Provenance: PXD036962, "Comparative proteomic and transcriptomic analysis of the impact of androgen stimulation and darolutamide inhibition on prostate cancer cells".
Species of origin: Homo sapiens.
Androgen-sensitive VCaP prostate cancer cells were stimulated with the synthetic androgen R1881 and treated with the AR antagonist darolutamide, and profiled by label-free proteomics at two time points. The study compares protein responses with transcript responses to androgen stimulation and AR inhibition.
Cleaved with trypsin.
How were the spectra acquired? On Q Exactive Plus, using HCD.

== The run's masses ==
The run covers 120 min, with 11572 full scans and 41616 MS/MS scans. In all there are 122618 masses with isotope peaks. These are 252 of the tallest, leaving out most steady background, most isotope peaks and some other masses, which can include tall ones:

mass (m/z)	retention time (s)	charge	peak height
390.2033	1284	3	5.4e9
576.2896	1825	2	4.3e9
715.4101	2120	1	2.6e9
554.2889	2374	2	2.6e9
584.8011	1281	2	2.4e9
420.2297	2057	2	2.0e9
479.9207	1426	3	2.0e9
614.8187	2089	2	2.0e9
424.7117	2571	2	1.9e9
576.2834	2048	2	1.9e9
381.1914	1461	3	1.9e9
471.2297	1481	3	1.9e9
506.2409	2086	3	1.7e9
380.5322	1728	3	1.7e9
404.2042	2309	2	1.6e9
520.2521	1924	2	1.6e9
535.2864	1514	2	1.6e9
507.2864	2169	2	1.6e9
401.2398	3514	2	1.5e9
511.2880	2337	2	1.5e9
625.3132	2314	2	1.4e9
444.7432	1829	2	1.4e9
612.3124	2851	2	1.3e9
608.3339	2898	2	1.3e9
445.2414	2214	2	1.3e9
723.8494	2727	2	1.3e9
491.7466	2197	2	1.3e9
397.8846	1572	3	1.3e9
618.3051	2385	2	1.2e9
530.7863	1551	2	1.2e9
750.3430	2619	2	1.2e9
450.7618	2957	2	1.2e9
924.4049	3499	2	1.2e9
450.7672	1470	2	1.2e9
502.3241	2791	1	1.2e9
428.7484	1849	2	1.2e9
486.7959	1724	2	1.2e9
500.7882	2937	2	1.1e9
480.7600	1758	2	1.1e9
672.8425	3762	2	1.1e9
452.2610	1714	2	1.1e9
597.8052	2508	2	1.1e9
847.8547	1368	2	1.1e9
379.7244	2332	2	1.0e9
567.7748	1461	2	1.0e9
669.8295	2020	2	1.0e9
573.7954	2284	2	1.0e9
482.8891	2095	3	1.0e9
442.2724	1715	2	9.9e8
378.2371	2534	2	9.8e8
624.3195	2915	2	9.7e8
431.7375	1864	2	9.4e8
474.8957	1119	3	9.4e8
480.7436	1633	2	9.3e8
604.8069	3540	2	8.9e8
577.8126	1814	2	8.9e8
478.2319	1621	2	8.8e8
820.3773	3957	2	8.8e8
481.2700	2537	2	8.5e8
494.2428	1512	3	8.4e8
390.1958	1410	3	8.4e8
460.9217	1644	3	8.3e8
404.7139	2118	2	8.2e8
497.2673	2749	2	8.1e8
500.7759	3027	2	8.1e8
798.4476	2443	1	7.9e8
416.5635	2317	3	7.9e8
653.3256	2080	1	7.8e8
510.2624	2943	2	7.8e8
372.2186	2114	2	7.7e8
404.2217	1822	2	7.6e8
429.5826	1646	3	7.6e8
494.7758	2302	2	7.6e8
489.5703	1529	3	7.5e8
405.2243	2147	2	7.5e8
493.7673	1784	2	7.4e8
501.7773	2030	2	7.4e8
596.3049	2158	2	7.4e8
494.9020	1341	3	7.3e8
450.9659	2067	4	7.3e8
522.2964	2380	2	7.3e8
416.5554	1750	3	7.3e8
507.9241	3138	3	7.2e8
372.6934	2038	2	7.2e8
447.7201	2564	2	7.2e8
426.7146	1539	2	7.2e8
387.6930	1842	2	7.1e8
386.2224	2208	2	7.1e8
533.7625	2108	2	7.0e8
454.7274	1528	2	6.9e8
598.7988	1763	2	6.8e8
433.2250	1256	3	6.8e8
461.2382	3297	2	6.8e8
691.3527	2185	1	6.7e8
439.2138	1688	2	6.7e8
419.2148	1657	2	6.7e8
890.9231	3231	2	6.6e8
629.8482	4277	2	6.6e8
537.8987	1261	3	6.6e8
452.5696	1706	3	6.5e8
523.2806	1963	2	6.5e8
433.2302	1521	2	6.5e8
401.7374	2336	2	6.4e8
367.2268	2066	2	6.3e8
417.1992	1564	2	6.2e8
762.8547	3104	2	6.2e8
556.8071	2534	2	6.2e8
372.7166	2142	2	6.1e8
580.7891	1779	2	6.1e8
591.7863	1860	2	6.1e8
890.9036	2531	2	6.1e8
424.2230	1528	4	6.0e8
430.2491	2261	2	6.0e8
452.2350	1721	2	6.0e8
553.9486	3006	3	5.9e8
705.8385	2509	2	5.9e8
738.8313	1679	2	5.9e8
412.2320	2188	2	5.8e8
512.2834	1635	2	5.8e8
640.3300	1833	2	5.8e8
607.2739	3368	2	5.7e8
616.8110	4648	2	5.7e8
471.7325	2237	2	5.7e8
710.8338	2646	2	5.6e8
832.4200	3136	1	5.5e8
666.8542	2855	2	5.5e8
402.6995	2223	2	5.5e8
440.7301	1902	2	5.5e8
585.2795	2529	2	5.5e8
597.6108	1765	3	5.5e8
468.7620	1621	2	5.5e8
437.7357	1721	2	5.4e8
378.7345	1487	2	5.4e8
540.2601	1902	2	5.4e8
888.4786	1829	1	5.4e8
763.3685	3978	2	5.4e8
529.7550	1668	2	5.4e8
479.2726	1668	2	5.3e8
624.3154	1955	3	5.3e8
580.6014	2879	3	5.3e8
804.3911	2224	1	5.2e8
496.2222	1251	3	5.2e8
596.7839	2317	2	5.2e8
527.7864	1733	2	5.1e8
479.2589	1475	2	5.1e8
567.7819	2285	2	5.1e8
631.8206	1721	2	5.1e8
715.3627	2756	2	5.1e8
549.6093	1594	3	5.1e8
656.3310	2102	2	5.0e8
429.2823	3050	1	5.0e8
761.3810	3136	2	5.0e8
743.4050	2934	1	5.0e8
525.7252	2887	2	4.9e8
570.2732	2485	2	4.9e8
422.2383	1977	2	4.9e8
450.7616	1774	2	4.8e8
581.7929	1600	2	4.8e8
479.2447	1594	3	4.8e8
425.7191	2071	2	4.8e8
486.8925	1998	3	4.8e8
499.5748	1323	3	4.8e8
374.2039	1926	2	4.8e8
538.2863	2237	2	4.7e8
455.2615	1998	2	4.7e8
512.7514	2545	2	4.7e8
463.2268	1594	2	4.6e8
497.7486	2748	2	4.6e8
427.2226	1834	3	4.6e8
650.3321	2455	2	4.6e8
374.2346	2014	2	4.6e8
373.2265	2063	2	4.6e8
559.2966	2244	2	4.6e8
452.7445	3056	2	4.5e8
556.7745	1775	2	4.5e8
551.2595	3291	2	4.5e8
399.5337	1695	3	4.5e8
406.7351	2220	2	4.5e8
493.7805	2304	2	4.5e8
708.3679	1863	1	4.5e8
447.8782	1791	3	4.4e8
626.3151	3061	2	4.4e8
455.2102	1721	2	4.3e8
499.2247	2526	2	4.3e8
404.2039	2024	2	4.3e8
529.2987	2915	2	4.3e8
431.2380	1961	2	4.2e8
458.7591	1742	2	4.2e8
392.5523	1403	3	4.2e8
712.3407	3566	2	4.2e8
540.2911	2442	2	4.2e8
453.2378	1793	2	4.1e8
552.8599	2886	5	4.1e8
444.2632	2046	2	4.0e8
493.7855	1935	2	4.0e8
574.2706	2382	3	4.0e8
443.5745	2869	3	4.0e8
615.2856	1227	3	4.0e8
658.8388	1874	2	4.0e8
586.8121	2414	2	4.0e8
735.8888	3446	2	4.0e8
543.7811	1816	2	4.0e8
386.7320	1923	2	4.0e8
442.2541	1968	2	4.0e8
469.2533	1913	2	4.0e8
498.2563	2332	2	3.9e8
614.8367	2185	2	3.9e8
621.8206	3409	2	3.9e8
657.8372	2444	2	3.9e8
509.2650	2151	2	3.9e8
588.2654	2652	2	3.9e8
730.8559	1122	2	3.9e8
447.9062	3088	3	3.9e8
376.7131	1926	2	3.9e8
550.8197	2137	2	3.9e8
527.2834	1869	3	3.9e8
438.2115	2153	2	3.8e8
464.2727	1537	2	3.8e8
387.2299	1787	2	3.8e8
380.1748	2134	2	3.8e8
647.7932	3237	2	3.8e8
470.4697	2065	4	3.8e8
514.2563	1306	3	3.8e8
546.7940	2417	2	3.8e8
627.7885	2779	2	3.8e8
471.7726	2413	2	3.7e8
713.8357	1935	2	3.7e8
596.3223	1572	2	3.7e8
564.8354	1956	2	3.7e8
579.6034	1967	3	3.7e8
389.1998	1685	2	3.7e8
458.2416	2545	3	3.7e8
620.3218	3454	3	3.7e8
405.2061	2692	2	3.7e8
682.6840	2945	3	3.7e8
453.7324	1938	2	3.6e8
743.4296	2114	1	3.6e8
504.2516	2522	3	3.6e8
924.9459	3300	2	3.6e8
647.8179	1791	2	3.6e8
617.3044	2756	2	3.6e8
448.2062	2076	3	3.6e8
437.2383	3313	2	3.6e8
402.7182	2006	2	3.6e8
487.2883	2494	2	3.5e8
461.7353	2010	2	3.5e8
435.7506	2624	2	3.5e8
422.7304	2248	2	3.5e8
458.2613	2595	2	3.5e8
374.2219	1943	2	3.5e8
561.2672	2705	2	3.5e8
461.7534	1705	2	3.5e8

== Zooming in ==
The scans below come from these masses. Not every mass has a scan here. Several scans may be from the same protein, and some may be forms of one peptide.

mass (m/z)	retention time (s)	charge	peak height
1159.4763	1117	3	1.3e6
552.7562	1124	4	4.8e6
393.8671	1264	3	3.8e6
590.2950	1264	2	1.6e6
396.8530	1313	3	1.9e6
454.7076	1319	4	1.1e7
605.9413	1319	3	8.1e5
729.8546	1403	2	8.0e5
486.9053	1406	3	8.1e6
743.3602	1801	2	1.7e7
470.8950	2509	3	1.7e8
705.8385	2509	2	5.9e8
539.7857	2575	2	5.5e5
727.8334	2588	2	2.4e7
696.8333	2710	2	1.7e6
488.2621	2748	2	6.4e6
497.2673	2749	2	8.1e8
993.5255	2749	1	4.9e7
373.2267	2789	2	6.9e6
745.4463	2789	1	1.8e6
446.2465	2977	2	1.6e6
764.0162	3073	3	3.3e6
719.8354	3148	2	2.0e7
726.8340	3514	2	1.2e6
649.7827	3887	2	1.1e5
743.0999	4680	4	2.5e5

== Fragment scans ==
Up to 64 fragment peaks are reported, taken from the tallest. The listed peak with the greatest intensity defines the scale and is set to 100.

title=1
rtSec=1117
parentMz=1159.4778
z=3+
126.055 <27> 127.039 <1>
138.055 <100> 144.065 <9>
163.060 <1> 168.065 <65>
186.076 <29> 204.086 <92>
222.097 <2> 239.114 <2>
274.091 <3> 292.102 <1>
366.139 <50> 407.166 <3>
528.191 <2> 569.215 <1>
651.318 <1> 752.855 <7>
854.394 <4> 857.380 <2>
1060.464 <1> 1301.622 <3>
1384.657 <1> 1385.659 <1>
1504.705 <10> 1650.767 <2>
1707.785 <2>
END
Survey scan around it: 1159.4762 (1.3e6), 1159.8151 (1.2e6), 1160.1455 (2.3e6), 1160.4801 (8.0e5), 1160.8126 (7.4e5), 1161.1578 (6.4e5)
ID: unknown

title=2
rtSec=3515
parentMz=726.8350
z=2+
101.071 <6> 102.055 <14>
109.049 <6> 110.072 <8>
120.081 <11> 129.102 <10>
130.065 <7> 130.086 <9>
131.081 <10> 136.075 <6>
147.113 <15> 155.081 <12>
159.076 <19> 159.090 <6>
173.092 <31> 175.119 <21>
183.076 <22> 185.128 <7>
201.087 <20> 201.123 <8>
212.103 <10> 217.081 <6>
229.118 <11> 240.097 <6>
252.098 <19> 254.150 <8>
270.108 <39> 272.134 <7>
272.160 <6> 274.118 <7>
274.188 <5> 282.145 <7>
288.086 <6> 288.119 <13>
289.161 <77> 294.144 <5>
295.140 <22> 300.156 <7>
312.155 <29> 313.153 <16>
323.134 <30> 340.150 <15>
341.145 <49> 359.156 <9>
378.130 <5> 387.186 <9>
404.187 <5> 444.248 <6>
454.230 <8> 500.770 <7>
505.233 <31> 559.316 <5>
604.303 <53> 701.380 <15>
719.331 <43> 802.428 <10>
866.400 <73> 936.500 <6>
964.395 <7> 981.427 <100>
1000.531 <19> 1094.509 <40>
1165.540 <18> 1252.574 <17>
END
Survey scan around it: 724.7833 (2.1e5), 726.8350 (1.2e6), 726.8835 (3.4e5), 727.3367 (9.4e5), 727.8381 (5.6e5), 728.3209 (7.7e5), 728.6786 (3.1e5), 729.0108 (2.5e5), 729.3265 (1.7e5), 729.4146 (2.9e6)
ID: EASALDFDVTDNR 0.99
Identified fragments: 102.055 = a1; 120.081 = imm F; 131.081 = internal-AS-CO; 159.076 = internal-AS; 173.092 = a2; 175.119 = y1; 183.076 = b2-H2O; 185.128 = internal-AL; 201.087 = b2; 201.123 = internal-VT; 217.081 = internal-TD; 229.118 = internal-LD; 254.150 = internal-SAL-H2O; 270.108 = b3-H2O; 272.134 = y2-NH3; 272.160 = internal-SAL; 288.119 = b3; 289.161 = y2; 300.156 = internal-ALD; 341.145 = b4-H2O; 359.156 = b4; 378.130 = internal-DFD; 387.186 = internal-SALD; 404.187 = y3; 454.230 = b5-H2O; 505.233 = y4; 604.303 = y5; 719.331 = y6; 866.400 = y7; 964.395 = y8-NH3; 981.427 = y8; 1094.509 = y9; 1165.540 = y10; 1252.574 = y11

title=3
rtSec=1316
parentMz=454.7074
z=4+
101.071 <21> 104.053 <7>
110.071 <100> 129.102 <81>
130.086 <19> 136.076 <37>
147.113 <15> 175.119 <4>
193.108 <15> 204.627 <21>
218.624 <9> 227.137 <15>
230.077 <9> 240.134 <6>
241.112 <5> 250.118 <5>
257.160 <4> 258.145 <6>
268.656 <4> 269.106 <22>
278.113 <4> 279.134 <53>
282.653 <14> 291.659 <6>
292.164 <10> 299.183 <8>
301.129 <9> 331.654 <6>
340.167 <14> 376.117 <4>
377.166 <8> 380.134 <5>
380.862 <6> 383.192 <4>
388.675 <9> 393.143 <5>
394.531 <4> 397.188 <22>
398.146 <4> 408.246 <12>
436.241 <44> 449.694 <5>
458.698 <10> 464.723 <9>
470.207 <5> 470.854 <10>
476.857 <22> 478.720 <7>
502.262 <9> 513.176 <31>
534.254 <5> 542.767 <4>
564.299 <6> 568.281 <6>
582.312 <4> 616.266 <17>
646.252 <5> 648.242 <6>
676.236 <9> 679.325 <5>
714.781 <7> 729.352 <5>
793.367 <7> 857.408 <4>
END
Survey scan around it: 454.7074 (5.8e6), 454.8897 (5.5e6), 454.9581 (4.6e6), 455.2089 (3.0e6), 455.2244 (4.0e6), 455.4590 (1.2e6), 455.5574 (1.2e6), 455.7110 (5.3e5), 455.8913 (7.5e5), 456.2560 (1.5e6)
ID: HMEDYHTDRQDIQK 0.99
Identified fragments: 101.071 = imm Q; 104.053 = imm M; 110.071 = imm H; 129.102 = y1-H2O; 130.086 = y1-NH3; 136.076 = imm Y; 147.113 = y1; 241.112 = a2; 257.160 = y2-H2O; 258.145 = y2-NH3; 269.106 = b2; 376.117 = internal-MED; 380.134 = b3-H2O; 380.862 = y9+++; 398.146 = b3; 476.857 = b11+++; 502.262 = y8++; 513.176 = b4; 648.242 = a5; 676.236 = b5; 714.781 = b11++

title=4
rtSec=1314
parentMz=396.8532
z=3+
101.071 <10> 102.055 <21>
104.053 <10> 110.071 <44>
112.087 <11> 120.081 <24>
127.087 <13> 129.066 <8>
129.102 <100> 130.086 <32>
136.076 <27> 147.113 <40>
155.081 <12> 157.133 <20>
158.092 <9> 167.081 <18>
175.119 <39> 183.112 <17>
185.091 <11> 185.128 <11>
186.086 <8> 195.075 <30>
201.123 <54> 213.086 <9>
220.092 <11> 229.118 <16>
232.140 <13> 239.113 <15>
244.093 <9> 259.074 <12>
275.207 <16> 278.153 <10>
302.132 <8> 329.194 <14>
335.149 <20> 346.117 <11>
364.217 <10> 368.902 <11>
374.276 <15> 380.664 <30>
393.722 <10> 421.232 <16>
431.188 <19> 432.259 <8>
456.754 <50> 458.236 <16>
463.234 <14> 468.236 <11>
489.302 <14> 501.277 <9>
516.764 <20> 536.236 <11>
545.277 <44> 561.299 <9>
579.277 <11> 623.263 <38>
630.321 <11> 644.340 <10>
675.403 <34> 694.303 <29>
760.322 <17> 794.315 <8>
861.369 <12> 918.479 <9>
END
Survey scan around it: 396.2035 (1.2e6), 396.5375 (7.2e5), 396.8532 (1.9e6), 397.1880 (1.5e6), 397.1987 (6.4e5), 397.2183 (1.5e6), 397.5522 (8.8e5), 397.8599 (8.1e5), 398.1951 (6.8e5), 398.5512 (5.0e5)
ID: VEVTHC(cam)GQMK 0.90
Identified fragments: 101.071 = imm Q; 102.055 = imm E; 104.053 = imm M; 110.071 = imm H; 129.102 = y1-H2O; 130.086 = y1-NH3; 147.113 = y1; 201.123 = a2; 229.118 = b2; 278.153 = y2; 346.117 = internal-C(cam)GQ; 380.664 = y6++; 431.188 = y7++; 463.234 = y4; 536.236 = y9-H2O++; 623.263 = y5; 760.322 = y6; 861.369 = y7

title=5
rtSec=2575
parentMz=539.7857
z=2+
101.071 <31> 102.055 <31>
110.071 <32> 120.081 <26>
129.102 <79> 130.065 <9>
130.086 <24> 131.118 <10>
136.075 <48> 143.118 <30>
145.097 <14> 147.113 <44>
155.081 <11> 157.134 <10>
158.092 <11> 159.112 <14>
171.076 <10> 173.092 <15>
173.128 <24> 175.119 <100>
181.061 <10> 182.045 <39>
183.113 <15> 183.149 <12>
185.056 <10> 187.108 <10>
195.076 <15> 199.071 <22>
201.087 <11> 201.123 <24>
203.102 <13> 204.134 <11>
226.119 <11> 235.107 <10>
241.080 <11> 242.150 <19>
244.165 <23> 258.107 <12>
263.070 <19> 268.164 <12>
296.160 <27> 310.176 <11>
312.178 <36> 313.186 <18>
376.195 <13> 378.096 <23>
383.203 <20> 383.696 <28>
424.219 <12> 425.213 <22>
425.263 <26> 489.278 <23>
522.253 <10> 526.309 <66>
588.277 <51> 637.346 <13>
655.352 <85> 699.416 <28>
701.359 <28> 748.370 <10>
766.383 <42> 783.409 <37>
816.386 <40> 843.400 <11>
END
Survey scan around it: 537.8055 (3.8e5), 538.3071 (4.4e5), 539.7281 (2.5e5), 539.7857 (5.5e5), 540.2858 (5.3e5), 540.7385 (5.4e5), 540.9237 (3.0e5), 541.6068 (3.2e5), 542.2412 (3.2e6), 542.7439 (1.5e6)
ID: (pyro)-QALQETLHR 0.99
Identified fragments: 101.071 = imm Q; 102.055 = imm E; 110.071 = imm H; 155.081 = a2; 158.092 = y1-NH3; 175.119 = y1; 268.164 = a3; 296.160 = b3; 312.178 = y2; 313.186 = internal-ALQ; 383.203 = y6-H2O++; 383.696 = y6-NH3++; 424.219 = b4; 425.263 = y3; 526.309 = y4; 637.346 = y5-H2O; 655.352 = y5; 766.383 = y6-NH3; 783.409 = y6
Probably co-isolated: DM(ox)DLYSYR/2 at m/z 539.73, with 263.070 = b2; 378.096 = b3; 425.213 = y3; 588.277 = y4; 701.359 = y5; 816.386 = y6

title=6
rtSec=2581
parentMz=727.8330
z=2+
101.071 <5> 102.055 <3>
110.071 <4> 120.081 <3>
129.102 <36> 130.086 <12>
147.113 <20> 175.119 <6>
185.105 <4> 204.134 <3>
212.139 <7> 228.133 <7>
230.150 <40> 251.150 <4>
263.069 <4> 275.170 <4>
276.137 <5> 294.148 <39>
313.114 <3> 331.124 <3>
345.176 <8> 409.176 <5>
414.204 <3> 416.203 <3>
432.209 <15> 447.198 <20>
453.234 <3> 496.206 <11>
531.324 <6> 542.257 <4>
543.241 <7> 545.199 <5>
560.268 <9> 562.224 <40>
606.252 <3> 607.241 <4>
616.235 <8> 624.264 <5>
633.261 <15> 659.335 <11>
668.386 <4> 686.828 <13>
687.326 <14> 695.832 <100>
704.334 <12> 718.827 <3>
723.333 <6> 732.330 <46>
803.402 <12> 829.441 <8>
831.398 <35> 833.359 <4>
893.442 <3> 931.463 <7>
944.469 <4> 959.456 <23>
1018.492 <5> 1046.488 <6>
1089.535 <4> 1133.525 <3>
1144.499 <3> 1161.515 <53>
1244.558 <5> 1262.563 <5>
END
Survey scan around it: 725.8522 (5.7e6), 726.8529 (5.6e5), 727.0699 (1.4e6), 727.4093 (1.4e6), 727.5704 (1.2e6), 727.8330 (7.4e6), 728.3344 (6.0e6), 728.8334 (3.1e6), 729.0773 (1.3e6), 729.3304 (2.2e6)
ID: (fo)-RFDDAVVQSDM(ox)K 0.85
Identified fragments: 101.071 = imm Q; 120.081 = imm F; 129.102 = y1-H2O; 130.086 = y1-NH3; 147.113 = y1; 185.105 = b1; 228.133 = internal-VQ; 230.150 = y2-CH4SO; 263.069 = internal-DM(ox); 276.137 = y2-H2O; 294.148 = y2; 313.114 = internal-QSD-H2O; 331.124 = internal-QSD; 345.176 = y3-CH4SO; 409.176 = y3; 416.203 = b7++; 432.209 = y4-CH4SO; 447.198 = b3; 496.206 = y4; 545.199 = b4-NH3; 560.268 = y5-CH4SO; 562.224 = b4; 606.252 = y5-H2O; 607.241 = y5-NH3; 616.235 = b5-NH3; 624.264 = y5; 633.261 = b5; 659.335 = y6-CH4SO; 695.832 = precursor-CH4SO++; 704.334 = a6; 718.827 = precursor-H2O++; 723.333 = y6; 732.330 = b6; 803.402 = a7; 829.441 = y8-CH4SO; 831.398 = b7; 893.442 = y8; 931.463 = a8; 944.469 = y9-CH4SO; 959.456 = b8; 1018.492 = a9; 1046.488 = b9; 1133.525 = a10; 1144.499 = b10-NH3; 1161.515 = b10; 1244.558 = b11-CH4SO

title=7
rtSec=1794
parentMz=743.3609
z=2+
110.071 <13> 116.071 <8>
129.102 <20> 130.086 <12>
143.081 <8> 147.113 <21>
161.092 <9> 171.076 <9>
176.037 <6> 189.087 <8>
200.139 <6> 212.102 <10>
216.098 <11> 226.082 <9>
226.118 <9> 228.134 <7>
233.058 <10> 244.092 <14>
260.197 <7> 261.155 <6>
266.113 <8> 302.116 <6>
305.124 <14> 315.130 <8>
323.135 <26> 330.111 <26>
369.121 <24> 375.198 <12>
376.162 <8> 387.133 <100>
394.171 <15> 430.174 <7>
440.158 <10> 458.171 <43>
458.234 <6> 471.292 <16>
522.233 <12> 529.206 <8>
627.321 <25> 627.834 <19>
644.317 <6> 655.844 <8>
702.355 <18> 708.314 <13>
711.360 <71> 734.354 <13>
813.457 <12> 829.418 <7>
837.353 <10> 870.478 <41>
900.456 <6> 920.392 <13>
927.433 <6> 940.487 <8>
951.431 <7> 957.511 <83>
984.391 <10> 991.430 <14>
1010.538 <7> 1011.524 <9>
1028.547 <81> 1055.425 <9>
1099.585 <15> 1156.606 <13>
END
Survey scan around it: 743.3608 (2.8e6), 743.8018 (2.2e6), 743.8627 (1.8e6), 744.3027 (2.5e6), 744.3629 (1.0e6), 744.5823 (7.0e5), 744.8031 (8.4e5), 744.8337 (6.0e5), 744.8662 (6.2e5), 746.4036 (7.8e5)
ID: (fo)-M(ox)GPGAASGGERPNLK 0.90
Identified fragments: 129.102 = y1-H2O; 130.086 = y1-NH3; 143.081 = internal-AA; 147.113 = y1; 176.037 = b1; 200.139 = internal-NL-CO; 212.102 = internal-PN; 216.098 = internal-ASG; 226.082 = internal-GGE-H2O; 226.118 = internal-PGA; 228.134 = internal-NL; 233.058 = b2; 244.092 = internal-GGE; 260.197 = y2; 266.113 = b3-CH4SO; 302.116 = a3; 323.135 = b4-CH4SO; 330.111 = b3; 369.121 = b4-H2O; 387.133 = b4; 394.171 = b5-CH4SO; 430.174 = a5; 440.158 = b5-H2O; 458.171 = b5; 471.292 = y4; 529.206 = b6; 655.844 = y14++; 711.360 = precursor-CH4SO++; 734.354 = precursor-H2O++; 813.457 = y7; 870.478 = y8; 940.487 = y9-NH3; 951.431 = b11-CH4SO; 957.511 = y9; 1010.538 = y10-H2O; 1011.524 = y10-NH3; 1028.547 = y10; 1099.585 = y11; 1156.606 = y12

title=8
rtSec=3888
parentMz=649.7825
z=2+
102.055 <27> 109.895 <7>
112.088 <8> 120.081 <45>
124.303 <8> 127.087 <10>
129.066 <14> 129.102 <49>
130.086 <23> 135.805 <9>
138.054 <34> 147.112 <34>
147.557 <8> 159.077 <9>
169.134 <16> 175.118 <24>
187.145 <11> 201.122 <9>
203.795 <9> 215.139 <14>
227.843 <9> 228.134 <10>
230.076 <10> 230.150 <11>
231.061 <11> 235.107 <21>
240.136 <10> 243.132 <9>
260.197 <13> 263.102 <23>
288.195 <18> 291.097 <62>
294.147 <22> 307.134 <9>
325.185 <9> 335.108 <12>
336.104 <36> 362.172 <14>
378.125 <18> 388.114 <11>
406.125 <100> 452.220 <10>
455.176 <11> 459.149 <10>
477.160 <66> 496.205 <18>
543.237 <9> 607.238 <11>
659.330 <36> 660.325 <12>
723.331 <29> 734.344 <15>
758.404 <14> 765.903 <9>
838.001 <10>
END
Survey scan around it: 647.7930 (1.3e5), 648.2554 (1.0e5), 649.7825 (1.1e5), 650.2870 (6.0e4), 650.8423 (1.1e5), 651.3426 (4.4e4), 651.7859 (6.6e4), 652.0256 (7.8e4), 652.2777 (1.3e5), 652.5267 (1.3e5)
Relative to scan 6, the neutral mass is about 156.10 Da lighter. Recurring here: that scan's y1, y2, y4 and y6. Moved by the same mass: that scan's b3 to 291.097 (b2 here), b4 to 406.125 (b3 here), b5 to 477.160 (b4 here).
ID: (fo)-FDDAVVQSDM(ox)K 0.85
Identified fragments: 120.081 = imm F; 129.102 = y1-H2O; 130.086 = y1-NH3; 147.112 = y1; 228.134 = internal-VQ; 230.150 = y2-CH4SO; 231.061 = internal-DD; 263.102 = a2; 291.097 = b2; 294.147 = y2; 362.172 = y6++; 378.125 = a3; 388.114 = b3-H2O; 406.125 = b3; 459.149 = b4-H2O; 477.160 = b4; 496.205 = y4; 607.238 = y5-NH3; 659.330 = y6-CH4SO; 723.331 = y6; 758.404 = y7-CH4SO

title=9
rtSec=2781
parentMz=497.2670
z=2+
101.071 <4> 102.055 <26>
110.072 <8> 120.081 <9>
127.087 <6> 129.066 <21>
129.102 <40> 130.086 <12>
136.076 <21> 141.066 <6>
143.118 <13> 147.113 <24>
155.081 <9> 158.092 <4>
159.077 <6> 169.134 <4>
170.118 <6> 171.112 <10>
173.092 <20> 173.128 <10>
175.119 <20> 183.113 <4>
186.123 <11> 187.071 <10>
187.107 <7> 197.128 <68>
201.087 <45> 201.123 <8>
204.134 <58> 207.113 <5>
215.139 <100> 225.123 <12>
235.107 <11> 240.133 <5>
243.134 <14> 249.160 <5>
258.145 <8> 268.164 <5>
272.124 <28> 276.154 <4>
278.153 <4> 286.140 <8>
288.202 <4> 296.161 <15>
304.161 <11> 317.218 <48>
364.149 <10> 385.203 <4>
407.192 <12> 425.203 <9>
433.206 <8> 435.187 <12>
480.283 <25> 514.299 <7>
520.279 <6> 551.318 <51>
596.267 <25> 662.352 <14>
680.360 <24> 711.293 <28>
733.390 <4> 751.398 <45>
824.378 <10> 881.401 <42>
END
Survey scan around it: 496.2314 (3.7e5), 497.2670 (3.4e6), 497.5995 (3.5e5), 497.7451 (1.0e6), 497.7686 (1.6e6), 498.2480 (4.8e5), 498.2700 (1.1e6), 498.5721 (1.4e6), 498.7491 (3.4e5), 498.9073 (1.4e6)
ID: EIAEAYLGK 0.99
Identified fragments: 102.055 = a1; 129.102 = y1-H2O; 130.086 = y1-NH3; 136.076 = imm Y; 143.118 = internal-LG-CO; 147.113 = y1; 171.112 = internal-LG; 173.092 = internal-AE-CO; 186.123 = y2-H2O; 187.107 = y2-NH3; 201.087 = internal-AE; 204.134 = y2; 207.113 = internal-AY-CO; 215.139 = a2; 225.123 = b2-H2O; 235.107 = internal-AY; 243.134 = b2; 272.124 = internal-AEA; 296.161 = b3-H2O; 317.218 = y3; 364.149 = internal-EAY; 425.203 = b4-H2O; 435.187 = internal-AEAY; 480.283 = y4; 551.318 = y5; 662.352 = y6-H2O; 680.360 = y6; 733.390 = y7-H2O; 751.398 = y7

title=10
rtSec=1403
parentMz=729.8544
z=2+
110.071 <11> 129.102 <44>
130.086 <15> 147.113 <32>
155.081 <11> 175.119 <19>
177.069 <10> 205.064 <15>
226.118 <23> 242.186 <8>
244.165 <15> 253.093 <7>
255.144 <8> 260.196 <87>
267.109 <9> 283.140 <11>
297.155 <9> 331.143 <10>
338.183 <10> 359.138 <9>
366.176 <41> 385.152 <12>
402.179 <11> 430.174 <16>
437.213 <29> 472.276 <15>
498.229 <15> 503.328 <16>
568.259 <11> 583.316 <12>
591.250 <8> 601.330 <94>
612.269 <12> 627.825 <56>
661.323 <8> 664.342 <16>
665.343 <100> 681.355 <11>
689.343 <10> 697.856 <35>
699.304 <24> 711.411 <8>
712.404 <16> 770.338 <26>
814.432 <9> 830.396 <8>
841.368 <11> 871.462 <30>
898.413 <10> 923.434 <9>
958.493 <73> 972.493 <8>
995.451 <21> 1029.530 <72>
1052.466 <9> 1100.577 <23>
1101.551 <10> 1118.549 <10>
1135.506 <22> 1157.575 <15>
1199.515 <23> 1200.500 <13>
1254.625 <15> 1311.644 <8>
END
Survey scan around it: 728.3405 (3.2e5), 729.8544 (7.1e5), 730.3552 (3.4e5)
ID: M(ox)GPGAASGGERPN(deam)LK 0.99
Identified fragments: 129.102 = y1-H2O; 130.086 = y1-NH3; 147.113 = y1; 177.069 = a2; 205.064 = b2; 226.118 = internal-PGA; 242.186 = y2-H2O; 260.196 = y2; 283.140 = internal-GPGA; 297.155 = internal-PGAA; 331.143 = a4; 359.138 = b4; 366.176 = b5-CH4SO; 402.179 = a5; 430.174 = b5; 437.213 = b6-CH4SO; 472.276 = y4; 498.229 = internal-ERPN(deam); 591.250 = b13-H2O++; 627.825 = y13++; 697.856 = precursor-CH4SO++; 814.432 = y7; 871.462 = y8; 923.434 = b11-CH4SO; 958.493 = y9; 1029.530 = y10; 1100.577 = y11; 1135.506 = b13-CH4SO; 1199.515 = b13

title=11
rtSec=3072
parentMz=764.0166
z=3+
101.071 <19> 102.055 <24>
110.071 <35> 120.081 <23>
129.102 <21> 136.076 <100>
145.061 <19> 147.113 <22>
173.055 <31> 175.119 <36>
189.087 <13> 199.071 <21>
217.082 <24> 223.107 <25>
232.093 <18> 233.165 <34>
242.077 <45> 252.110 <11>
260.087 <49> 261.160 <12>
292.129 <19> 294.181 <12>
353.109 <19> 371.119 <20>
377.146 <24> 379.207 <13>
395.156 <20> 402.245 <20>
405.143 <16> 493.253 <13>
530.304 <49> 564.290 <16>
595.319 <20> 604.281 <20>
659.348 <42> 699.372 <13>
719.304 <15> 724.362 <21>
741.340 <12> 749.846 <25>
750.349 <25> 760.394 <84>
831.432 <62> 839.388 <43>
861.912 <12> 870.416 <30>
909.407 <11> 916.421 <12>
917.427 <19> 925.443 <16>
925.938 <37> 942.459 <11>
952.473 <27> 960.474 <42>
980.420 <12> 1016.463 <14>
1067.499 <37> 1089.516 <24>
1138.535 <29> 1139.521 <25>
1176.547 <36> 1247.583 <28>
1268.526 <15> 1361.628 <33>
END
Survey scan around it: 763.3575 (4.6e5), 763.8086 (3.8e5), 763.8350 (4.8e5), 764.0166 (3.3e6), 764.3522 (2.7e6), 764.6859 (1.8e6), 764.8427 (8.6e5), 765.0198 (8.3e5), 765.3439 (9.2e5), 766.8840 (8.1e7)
ID: N(deam)GSYQGALHNASEEATEQNIR 0.98
Identified fragments: 101.071 = imm Q; 102.055 = imm E; 110.071 = imm H; 136.076 = imm Y; 145.061 = a2; 173.055 = b2; 175.119 = y1; 189.087 = internal-SE-CO; 199.071 = internal-SE-H2O; 217.082 = internal-SE; 232.093 = a3; 242.077 = b3-H2O; 252.110 = internal-HN; 260.087 = b3; 292.129 = internal-YQ; 379.207 = internal-GALH; 402.245 = y3; 405.143 = b4-H2O; 530.304 = y4; 659.348 = y5; 741.340 = y13-NH3++; 749.846 = y13++; 750.349 = y13++ isotope; 760.394 = y6; 831.432 = y7; 861.912 = y16-NH3++; 870.416 = y16++; 925.443 = y17-H2O++; 925.938 = y17-NH3++; 942.459 = y8-H2O; 960.474 = y8; 1089.516 = y9; 1176.547 = y10; 1247.583 = y11; 1361.628 = y12

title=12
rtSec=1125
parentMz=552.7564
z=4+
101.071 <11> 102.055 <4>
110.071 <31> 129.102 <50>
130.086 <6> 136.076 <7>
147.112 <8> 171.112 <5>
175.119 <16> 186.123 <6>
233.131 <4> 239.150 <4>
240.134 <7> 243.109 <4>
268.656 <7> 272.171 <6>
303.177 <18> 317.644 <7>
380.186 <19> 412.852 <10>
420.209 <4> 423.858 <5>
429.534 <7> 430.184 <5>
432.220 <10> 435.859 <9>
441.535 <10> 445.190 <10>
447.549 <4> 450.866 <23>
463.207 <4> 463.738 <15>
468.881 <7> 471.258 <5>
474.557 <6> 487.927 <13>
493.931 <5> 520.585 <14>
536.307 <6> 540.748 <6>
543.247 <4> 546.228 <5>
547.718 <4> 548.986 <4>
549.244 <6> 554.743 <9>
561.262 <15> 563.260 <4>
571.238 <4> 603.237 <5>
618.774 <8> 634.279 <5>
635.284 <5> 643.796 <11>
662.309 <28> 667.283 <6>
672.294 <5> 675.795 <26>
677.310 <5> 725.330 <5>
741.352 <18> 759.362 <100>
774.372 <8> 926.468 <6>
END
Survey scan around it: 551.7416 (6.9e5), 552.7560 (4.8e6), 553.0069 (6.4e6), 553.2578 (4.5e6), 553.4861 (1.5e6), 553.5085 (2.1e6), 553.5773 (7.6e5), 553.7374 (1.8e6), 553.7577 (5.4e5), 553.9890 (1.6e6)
ID: KQVDSEHM(ox)HQNVPTEEQR 0.99
Identified fragments: 101.071 = imm Q; 102.055 = imm E; 110.071 = imm H; 175.119 = y1; 239.150 = b2-H2O; 240.134 = b2-NH3; 243.109 = internal-QN; 303.177 = y2; 380.186 = y6++; 412.852 = b10+++; 432.220 = y3; 450.866 = b11+++; 471.258 = b4; 543.247 = y4-H2O; 546.228 = b9-NH3++; 554.743 = b9++; 561.262 = y4; 618.774 = b10++; 662.309 = y5; 667.283 = b11-NH3++; 675.795 = b11++; 725.330 = b12++; 741.352 = y6-H2O; 759.362 = y6

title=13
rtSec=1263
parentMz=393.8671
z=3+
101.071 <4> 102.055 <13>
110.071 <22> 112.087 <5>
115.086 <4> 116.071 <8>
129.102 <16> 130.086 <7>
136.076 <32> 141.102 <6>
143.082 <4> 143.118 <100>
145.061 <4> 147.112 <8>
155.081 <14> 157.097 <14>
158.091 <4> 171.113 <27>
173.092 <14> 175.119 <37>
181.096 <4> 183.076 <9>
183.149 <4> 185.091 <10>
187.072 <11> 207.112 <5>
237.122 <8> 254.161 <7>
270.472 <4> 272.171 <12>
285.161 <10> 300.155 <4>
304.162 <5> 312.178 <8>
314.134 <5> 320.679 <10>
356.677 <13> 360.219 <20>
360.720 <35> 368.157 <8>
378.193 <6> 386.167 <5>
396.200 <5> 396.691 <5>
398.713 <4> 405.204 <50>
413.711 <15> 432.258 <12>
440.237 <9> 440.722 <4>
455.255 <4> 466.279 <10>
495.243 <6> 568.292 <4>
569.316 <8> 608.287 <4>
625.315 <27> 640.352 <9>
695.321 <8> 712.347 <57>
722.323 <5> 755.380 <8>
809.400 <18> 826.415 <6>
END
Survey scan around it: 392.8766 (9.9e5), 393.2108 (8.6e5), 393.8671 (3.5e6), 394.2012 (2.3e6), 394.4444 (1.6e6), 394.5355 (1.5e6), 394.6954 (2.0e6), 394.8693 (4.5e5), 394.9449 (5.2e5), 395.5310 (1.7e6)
ID: GLEAPSGQQHR 0.99
Identified fragments: 101.071 = imm Q; 102.055 = imm E; 110.071 = imm H; 112.087 = imm R-NH3; 143.118 = a2; 145.061 = internal-SG; 157.097 = internal-PS-CO; 158.091 = y1-NH3; 171.113 = b2; 175.119 = y1; 185.091 = internal-PS; 300.155 = b3; 312.178 = y2; 356.677 = y6++; 396.200 = y7-H2O++; 396.691 = y7-NH3++; 405.204 = y7++; 440.237 = y3; 440.722 = y8++; 568.292 = y4; 608.287 = y5-NH3; 625.315 = y5; 695.321 = y6-NH3; 712.347 = y6; 809.400 = y7

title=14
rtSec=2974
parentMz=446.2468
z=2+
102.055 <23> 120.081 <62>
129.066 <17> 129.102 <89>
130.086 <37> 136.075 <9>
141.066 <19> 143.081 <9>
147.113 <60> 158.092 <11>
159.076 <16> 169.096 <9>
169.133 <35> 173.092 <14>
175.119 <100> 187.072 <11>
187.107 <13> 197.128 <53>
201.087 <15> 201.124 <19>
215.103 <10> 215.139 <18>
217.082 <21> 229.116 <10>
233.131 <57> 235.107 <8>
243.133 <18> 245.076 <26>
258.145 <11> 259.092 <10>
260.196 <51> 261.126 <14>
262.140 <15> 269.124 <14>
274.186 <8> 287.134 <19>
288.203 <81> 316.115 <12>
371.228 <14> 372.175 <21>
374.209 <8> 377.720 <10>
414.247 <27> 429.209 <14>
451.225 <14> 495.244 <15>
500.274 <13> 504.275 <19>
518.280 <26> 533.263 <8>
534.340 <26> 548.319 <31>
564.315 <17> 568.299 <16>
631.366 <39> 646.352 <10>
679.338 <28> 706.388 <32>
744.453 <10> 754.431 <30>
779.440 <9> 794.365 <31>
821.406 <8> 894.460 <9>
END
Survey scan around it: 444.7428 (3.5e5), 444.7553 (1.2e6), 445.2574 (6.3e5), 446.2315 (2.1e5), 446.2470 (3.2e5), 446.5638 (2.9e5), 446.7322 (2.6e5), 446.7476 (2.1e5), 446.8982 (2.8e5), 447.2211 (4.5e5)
ID: M(ox)LLEEIK 0.99
Identified fragments: 102.055 = imm E; 129.102 = y1-H2O; 130.086 = y1-NH3; 147.113 = y1; 197.128 = b2-CH4SO; 233.131 = a2; 260.196 = y2; 261.126 = b2; 371.228 = y3-H2O; 372.175 = internal-LEE; 374.209 = b3; 414.247 = precursor-CH4SO++; 500.274 = y4-H2O; 518.280 = y4; 568.299 = b5-CH4SO; 631.366 = y5; 744.453 = y6

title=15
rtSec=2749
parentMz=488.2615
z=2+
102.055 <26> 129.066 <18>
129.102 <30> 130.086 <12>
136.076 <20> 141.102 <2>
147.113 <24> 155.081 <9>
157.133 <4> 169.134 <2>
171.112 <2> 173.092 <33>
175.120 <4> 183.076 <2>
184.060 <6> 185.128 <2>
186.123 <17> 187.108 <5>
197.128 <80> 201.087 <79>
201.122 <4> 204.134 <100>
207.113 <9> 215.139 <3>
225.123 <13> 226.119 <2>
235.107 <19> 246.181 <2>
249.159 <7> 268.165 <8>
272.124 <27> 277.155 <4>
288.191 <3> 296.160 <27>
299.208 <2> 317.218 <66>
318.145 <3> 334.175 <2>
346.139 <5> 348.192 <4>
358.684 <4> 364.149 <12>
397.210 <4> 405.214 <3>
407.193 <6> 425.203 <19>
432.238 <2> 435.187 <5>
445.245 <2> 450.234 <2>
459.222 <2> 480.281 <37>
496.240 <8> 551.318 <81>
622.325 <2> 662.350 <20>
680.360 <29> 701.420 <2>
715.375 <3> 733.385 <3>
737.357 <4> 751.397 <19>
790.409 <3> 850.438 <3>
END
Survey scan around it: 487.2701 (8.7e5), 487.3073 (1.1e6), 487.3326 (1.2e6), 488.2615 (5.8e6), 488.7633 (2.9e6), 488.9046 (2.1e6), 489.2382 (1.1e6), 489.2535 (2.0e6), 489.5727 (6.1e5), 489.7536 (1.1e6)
ID: not identified

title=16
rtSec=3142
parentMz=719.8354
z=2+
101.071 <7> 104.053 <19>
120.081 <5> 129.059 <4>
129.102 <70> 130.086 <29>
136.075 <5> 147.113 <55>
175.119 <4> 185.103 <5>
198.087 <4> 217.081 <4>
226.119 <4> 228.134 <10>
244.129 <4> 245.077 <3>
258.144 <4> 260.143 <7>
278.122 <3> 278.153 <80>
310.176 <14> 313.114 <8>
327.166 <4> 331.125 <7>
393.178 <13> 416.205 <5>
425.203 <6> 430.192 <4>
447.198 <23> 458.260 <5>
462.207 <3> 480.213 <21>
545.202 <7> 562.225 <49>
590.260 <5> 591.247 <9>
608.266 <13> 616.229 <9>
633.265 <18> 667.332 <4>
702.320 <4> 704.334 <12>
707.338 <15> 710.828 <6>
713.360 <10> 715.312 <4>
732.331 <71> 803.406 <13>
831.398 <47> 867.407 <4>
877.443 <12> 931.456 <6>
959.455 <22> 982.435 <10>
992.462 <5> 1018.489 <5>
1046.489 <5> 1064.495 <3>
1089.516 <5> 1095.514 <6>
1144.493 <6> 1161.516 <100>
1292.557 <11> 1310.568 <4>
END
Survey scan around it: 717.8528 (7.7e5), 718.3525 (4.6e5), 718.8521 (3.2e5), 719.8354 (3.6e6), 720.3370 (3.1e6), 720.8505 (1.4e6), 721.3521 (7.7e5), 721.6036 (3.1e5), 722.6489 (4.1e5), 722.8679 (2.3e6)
Compared with scan 6, the neutral mass is about 16.00 Da lighter. Recurring here: that scan's b5, b6, b7, b7++, b8, b9, b10 and y1. Moved by the same mass: scan 6's y2 to 278.153, y3 to 393.178, y4 to 480.213, y5 to 608.266, y6 to 707.338.
ID: (fo)-RFDDAVVQSDMK 0.90
Identified fragments: 101.071 = imm Q; 104.053 = imm M; 120.081 = imm F; 129.102 = y1-H2O; 130.086 = y1-NH3; 147.113 = y1; 185.103 = b1; 228.134 = internal-VQ; 260.143 = y2-H2O; 278.153 = y2; 313.114 = internal-QSD-H2O; 331.125 = internal-QSD; 393.178 = y3; 416.205 = b7++; 430.192 = internal-VQSD; 447.198 = b3; 480.213 = y4; 545.202 = b4-NH3; 562.225 = b4; 590.260 = y5-H2O; 591.247 = y5-NH3; 608.266 = y5; 633.265 = b5; 704.334 = a6; 707.338 = y6; 710.828 = precursor-H2O++; 732.331 = b6; 803.406 = a7; 831.398 = b7; 877.443 = y8; 931.456 = a8; 959.455 = b8; 992.462 = y9; 1018.489 = a9; 1046.489 = b9; 1144.493 = b10-NH3; 1161.516 = b10; 1292.557 = b11

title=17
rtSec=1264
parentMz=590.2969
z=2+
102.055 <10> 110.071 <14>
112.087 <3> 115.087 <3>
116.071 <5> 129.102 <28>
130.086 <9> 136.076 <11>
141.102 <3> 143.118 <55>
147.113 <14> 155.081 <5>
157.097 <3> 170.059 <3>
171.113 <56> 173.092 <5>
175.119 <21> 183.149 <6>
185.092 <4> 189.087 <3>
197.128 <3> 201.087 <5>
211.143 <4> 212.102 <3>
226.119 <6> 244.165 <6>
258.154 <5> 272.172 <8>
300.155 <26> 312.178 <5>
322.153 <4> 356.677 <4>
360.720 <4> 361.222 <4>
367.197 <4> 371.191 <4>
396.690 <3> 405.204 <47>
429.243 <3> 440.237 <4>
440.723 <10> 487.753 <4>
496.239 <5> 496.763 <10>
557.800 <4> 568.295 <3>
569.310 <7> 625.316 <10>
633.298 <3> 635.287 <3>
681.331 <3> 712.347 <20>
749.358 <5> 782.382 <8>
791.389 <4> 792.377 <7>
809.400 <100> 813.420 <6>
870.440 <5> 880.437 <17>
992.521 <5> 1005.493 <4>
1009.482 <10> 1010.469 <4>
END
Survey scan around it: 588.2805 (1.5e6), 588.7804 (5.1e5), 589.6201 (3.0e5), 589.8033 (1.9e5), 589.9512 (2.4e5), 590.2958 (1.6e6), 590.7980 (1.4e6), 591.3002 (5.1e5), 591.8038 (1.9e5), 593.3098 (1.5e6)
Same neutral mass as scan 13, in a different charge state and at about the same time. Shared peaks include scan 13's y3, y4, y5, y6, y6++, y7, y7++ and y8++.
ID: GLEAPSGQQHR 0.99
Identified fragments: 102.055 = imm E; 110.071 = imm H; 112.087 = imm R-NH3; 143.118 = a2; 157.097 = internal-PS-CO; 171.113 = b2; 173.092 = internal-EA-CO; 175.119 = y1; 185.092 = internal-PS; 201.087 = internal-EA; 300.155 = b3; 312.178 = y2; 356.677 = y6++; 371.191 = b4; 396.690 = y7-NH3++; 405.204 = y7++; 440.237 = y3; 440.723 = y8++; 496.239 = y9-H2O++; 568.295 = y4; 625.316 = y5; 635.287 = internal-PSGQQH; 712.347 = y6; 791.389 = y7-H2O; 792.377 = y7-NH3; 809.400 = y7; 880.437 = y8; 1009.482 = y9

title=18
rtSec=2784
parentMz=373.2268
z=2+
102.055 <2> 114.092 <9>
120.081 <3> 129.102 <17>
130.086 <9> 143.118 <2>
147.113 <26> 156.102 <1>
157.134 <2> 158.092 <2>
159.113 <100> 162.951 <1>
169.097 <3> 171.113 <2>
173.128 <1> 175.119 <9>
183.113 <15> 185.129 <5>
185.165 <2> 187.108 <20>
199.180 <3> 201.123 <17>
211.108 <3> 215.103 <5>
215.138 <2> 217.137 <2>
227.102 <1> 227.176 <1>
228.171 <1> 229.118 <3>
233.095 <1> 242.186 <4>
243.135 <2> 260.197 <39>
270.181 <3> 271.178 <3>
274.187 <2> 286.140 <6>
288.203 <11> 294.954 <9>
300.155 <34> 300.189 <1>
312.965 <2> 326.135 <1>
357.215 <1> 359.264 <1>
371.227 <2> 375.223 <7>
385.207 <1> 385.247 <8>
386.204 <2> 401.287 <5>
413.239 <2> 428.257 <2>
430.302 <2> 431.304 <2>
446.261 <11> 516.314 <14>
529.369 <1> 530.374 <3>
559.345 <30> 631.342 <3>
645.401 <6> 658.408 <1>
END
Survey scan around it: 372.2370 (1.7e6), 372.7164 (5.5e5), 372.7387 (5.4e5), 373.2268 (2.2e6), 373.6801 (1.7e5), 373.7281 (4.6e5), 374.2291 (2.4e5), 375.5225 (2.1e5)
ID: SVLADIK 0.99
Identified fragments: 129.102 = y1-H2O; 130.086 = y1-NH3; 147.113 = y1; 157.134 = internal-LA-CO; 159.113 = a2; 169.097 = b2-H2O; 185.129 = internal-LA; 187.108 = b2; 201.123 = internal-DI-CO; 229.118 = internal-DI; 242.186 = y2-H2O; 260.197 = y2; 300.155 = internal-LAD; 300.189 = b3; 357.215 = y3-H2O; 371.227 = b4; 375.223 = y3; 413.239 = internal-LADI; 446.261 = y4; 559.345 = y5; 658.408 = y6
Probably co-isolated: VDVAVLK/2 at m/z 372.24, with 215.103 = b2; 359.264 = y3; 385.207 = b4; 430.302 = y4; 529.369 = y5

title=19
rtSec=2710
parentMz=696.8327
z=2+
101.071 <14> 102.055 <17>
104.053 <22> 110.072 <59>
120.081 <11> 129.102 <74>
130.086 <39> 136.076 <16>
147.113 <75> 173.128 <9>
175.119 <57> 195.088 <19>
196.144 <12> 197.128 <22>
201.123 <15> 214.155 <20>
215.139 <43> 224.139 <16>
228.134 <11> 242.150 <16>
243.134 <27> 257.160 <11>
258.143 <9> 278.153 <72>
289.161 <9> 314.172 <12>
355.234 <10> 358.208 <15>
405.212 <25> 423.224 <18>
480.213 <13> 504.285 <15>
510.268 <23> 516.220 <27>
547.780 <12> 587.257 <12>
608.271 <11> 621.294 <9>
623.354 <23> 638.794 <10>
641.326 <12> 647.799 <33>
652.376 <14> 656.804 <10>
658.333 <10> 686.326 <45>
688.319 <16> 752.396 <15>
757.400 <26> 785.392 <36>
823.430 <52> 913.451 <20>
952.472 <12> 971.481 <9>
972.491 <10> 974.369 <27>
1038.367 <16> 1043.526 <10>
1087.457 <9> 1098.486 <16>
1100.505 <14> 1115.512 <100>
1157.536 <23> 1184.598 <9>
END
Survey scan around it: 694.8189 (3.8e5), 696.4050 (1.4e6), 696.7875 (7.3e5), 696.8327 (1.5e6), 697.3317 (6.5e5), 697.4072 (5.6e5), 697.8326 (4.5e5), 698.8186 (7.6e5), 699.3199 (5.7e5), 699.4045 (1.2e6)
ID: RFD(-h2o)DAVVQSDMK 0.45 or RFDD(-h2o)AVVQSDMK 0.45
Identified fragments (best match): 101.071 = imm Q; 104.053 = imm M; 120.081 = imm F; 129.102 = y1-H2O; 130.086 = y1-NH3; 147.113 = y1; 278.153 = y2; 480.213 = y4; 516.220 = b4; 587.257 = b5; 608.271 = y5; 658.333 = a6; 686.326 = b6; 688.319 = precursor-NH3++; 757.400 = a7; 785.392 = b7; 913.451 = b8; 1098.486 = b10-NH3; 1115.512 = b10

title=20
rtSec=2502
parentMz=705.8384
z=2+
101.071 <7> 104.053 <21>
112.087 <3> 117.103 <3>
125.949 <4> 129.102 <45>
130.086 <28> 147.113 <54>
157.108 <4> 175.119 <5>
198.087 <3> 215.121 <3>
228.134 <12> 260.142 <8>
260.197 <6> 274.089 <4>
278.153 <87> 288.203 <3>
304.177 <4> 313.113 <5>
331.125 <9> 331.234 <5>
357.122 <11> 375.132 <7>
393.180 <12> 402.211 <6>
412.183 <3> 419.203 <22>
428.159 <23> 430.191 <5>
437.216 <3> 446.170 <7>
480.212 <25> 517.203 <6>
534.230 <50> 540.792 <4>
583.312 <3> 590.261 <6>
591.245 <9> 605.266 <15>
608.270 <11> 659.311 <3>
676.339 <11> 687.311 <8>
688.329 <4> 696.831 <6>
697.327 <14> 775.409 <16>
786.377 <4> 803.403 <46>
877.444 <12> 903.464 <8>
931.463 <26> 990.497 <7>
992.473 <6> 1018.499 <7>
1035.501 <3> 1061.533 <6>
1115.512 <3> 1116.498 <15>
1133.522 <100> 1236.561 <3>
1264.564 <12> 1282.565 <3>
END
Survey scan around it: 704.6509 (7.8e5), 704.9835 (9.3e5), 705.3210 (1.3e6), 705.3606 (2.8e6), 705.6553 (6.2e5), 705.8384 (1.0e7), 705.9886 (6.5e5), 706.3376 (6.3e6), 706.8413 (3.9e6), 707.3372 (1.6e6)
Against scan 16, the neutral mass is about 27.99 Da lighter. Recurring here: that scan's y1, y2, y3, y4, y5, y8 and y9. Moved by the same mass: that scan's b3 to 419.203, b4 to 534.230, b5 to 605.266, b7 to 803.403, b8 to 931.463.
ID: RFDDAVVQSDMK 0.99
Identified fragments: 101.071 = imm Q; 104.053 = imm M; 112.087 = imm R-NH3; 129.102 = y1-H2O; 130.086 = y1-NH3; 147.113 = y1; 228.134 = internal-VQ; 260.142 = y2-H2O; 278.153 = y2; 304.177 = b2; 313.113 = internal-QSD-H2O; 331.125 = internal-QSD; 393.180 = y3; 419.203 = b3; 430.191 = internal-VQSD; 480.212 = y4; 517.203 = b4-NH3; 534.230 = b4; 590.261 = y5-H2O; 591.245 = y5-NH3; 605.266 = b5; 608.270 = y5; 687.311 = b6-NH3; 696.831 = precursor-H2O++; 697.327 = precursor-NH3++; 775.409 = a7; 786.377 = b7-NH3; 803.403 = b7; 877.444 = y8; 903.464 = a8; 931.463 = b8; 990.497 = a9; 992.473 = y9; 1018.499 = b9; 1115.512 = b10-H2O; 1116.498 = b10-NH3; 1133.522 = b10; 1236.561 = y11-H2O; 1264.564 = b11

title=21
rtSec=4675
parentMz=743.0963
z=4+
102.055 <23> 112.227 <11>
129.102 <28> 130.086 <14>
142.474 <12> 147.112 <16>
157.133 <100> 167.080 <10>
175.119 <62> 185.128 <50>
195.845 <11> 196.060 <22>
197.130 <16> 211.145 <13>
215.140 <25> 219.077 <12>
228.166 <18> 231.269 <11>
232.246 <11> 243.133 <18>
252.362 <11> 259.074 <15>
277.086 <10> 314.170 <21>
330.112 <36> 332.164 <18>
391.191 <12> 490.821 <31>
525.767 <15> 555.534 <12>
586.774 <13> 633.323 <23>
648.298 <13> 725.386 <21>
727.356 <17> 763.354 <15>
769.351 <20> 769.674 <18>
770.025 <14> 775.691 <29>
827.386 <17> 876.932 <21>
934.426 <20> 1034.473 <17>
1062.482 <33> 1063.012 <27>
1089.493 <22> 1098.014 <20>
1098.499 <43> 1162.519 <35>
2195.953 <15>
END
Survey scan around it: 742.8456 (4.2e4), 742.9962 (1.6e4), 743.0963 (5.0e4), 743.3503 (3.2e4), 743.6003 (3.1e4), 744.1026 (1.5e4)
ID: ALEM(ox)AIEAGAEDVKETEDEEERN(deam)VFK 0.60
Identified fragments: 102.055 = imm E; 129.102 = y1-H2O; 130.086 = y1-NH3; 147.112 = y1; 157.133 = a2; 185.128 = b2; 197.130 = y3++; 314.170 = b3; 332.164 = internal-M(ox)AI; 648.298 = y10++; 775.691 = y20+++; 827.386 = y13++; 876.932 = y14++; 934.426 = y15++; 1034.473 = y17++; 1089.493 = y19-H2O++; 1098.499 = y19++; 2195.953 = y19

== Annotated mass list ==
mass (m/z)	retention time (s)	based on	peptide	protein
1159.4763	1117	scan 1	not assigned	-
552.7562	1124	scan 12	KQVDSEHM(ox)HQNVPTEEQR	ATRX
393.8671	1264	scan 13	GLEAPSGQQHR	MYO9B
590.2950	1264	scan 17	GLEAPSGQQHR	MYO9B
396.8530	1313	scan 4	VEVTHC(cam)GQMK	AGO1 (or a close relative)
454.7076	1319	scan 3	HMEDYHTDRQDIQK	ARHGEF7 (or a close relative)
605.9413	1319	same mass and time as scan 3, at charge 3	HMEDYHTDRQDIQK	ARHGEF7 (or a close relative)
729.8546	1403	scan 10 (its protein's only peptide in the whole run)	M(ox)GPGAASGGERPN(deam)LK	RAB1B (or a close relative) (rests on one peptide)
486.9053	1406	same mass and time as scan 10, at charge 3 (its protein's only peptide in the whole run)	M(ox)GPGAASGGERPN(deam)LK	RAB1B (or a close relative) (rests on one peptide)
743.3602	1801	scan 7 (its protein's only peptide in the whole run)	(fo)-M(ox)GPGAASGGERPNLK	RAB1B (or a close relative) (rests on one peptide)
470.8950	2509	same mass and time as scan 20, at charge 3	RFDDAVVQSDMK	HSPA8
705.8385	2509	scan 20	RFDDAVVQSDMK	HSPA8
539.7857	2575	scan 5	(pyro)-QALQETLHR	MYO9B
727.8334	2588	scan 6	(fo)-RFDDAVVQSDM(ox)K	HSPA8
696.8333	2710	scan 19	RFD(-h2o)DAVVQSDMK (site uncertain)	HSPA8
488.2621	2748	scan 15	not assigned	-
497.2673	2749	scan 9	EIAEAYLGK	HSPA8
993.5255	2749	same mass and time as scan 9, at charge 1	EIAEAYLGK	HSPA8
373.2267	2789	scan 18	SVLADIK	ATRX
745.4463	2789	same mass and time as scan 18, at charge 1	SVLADIK	ATRX
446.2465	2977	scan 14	M(ox)LLEEIK	ATRX
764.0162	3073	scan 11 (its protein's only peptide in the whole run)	N(deam)GSYQGALHNASEEATEQNIR	RALGAPA1 (rests on one peptide)
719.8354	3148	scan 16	(fo)-RFDDAVVQSDMK	HSPA8
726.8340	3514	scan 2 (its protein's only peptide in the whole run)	EASALDFDVTDNR	LRP6 (rests on one peptide)
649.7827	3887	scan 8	(fo)-FDDAVVQSDM(ox)K	HSPA8
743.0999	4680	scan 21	ALEM(ox)AIEAGAEDVKETEDEEERN(deam)VFK (uncertain)	TACO1, if the peptide is right

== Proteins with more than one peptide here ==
- Scans 5, 13 and 17: 2 peptides of Unconventional myosin-IXb (MYO9B, Q13459). These scans cover residues 946-954 and 1455-1465 of its 2157 residues.
- Scans 6, 8, 9, 16, 19 and 20: 3 peptides of Heat shock cognate 71 kDa protein (HSPA8, P11142). These scans cover residues 77-88 and 129-137 of its 646 residues.
- Scans 12, 14 and 18: 3 peptides of Transcriptional regulator ATRX (ATRX, P46100). These scans cover residues 397-403, 467-484 and 1275-1281 of its 2492 residues.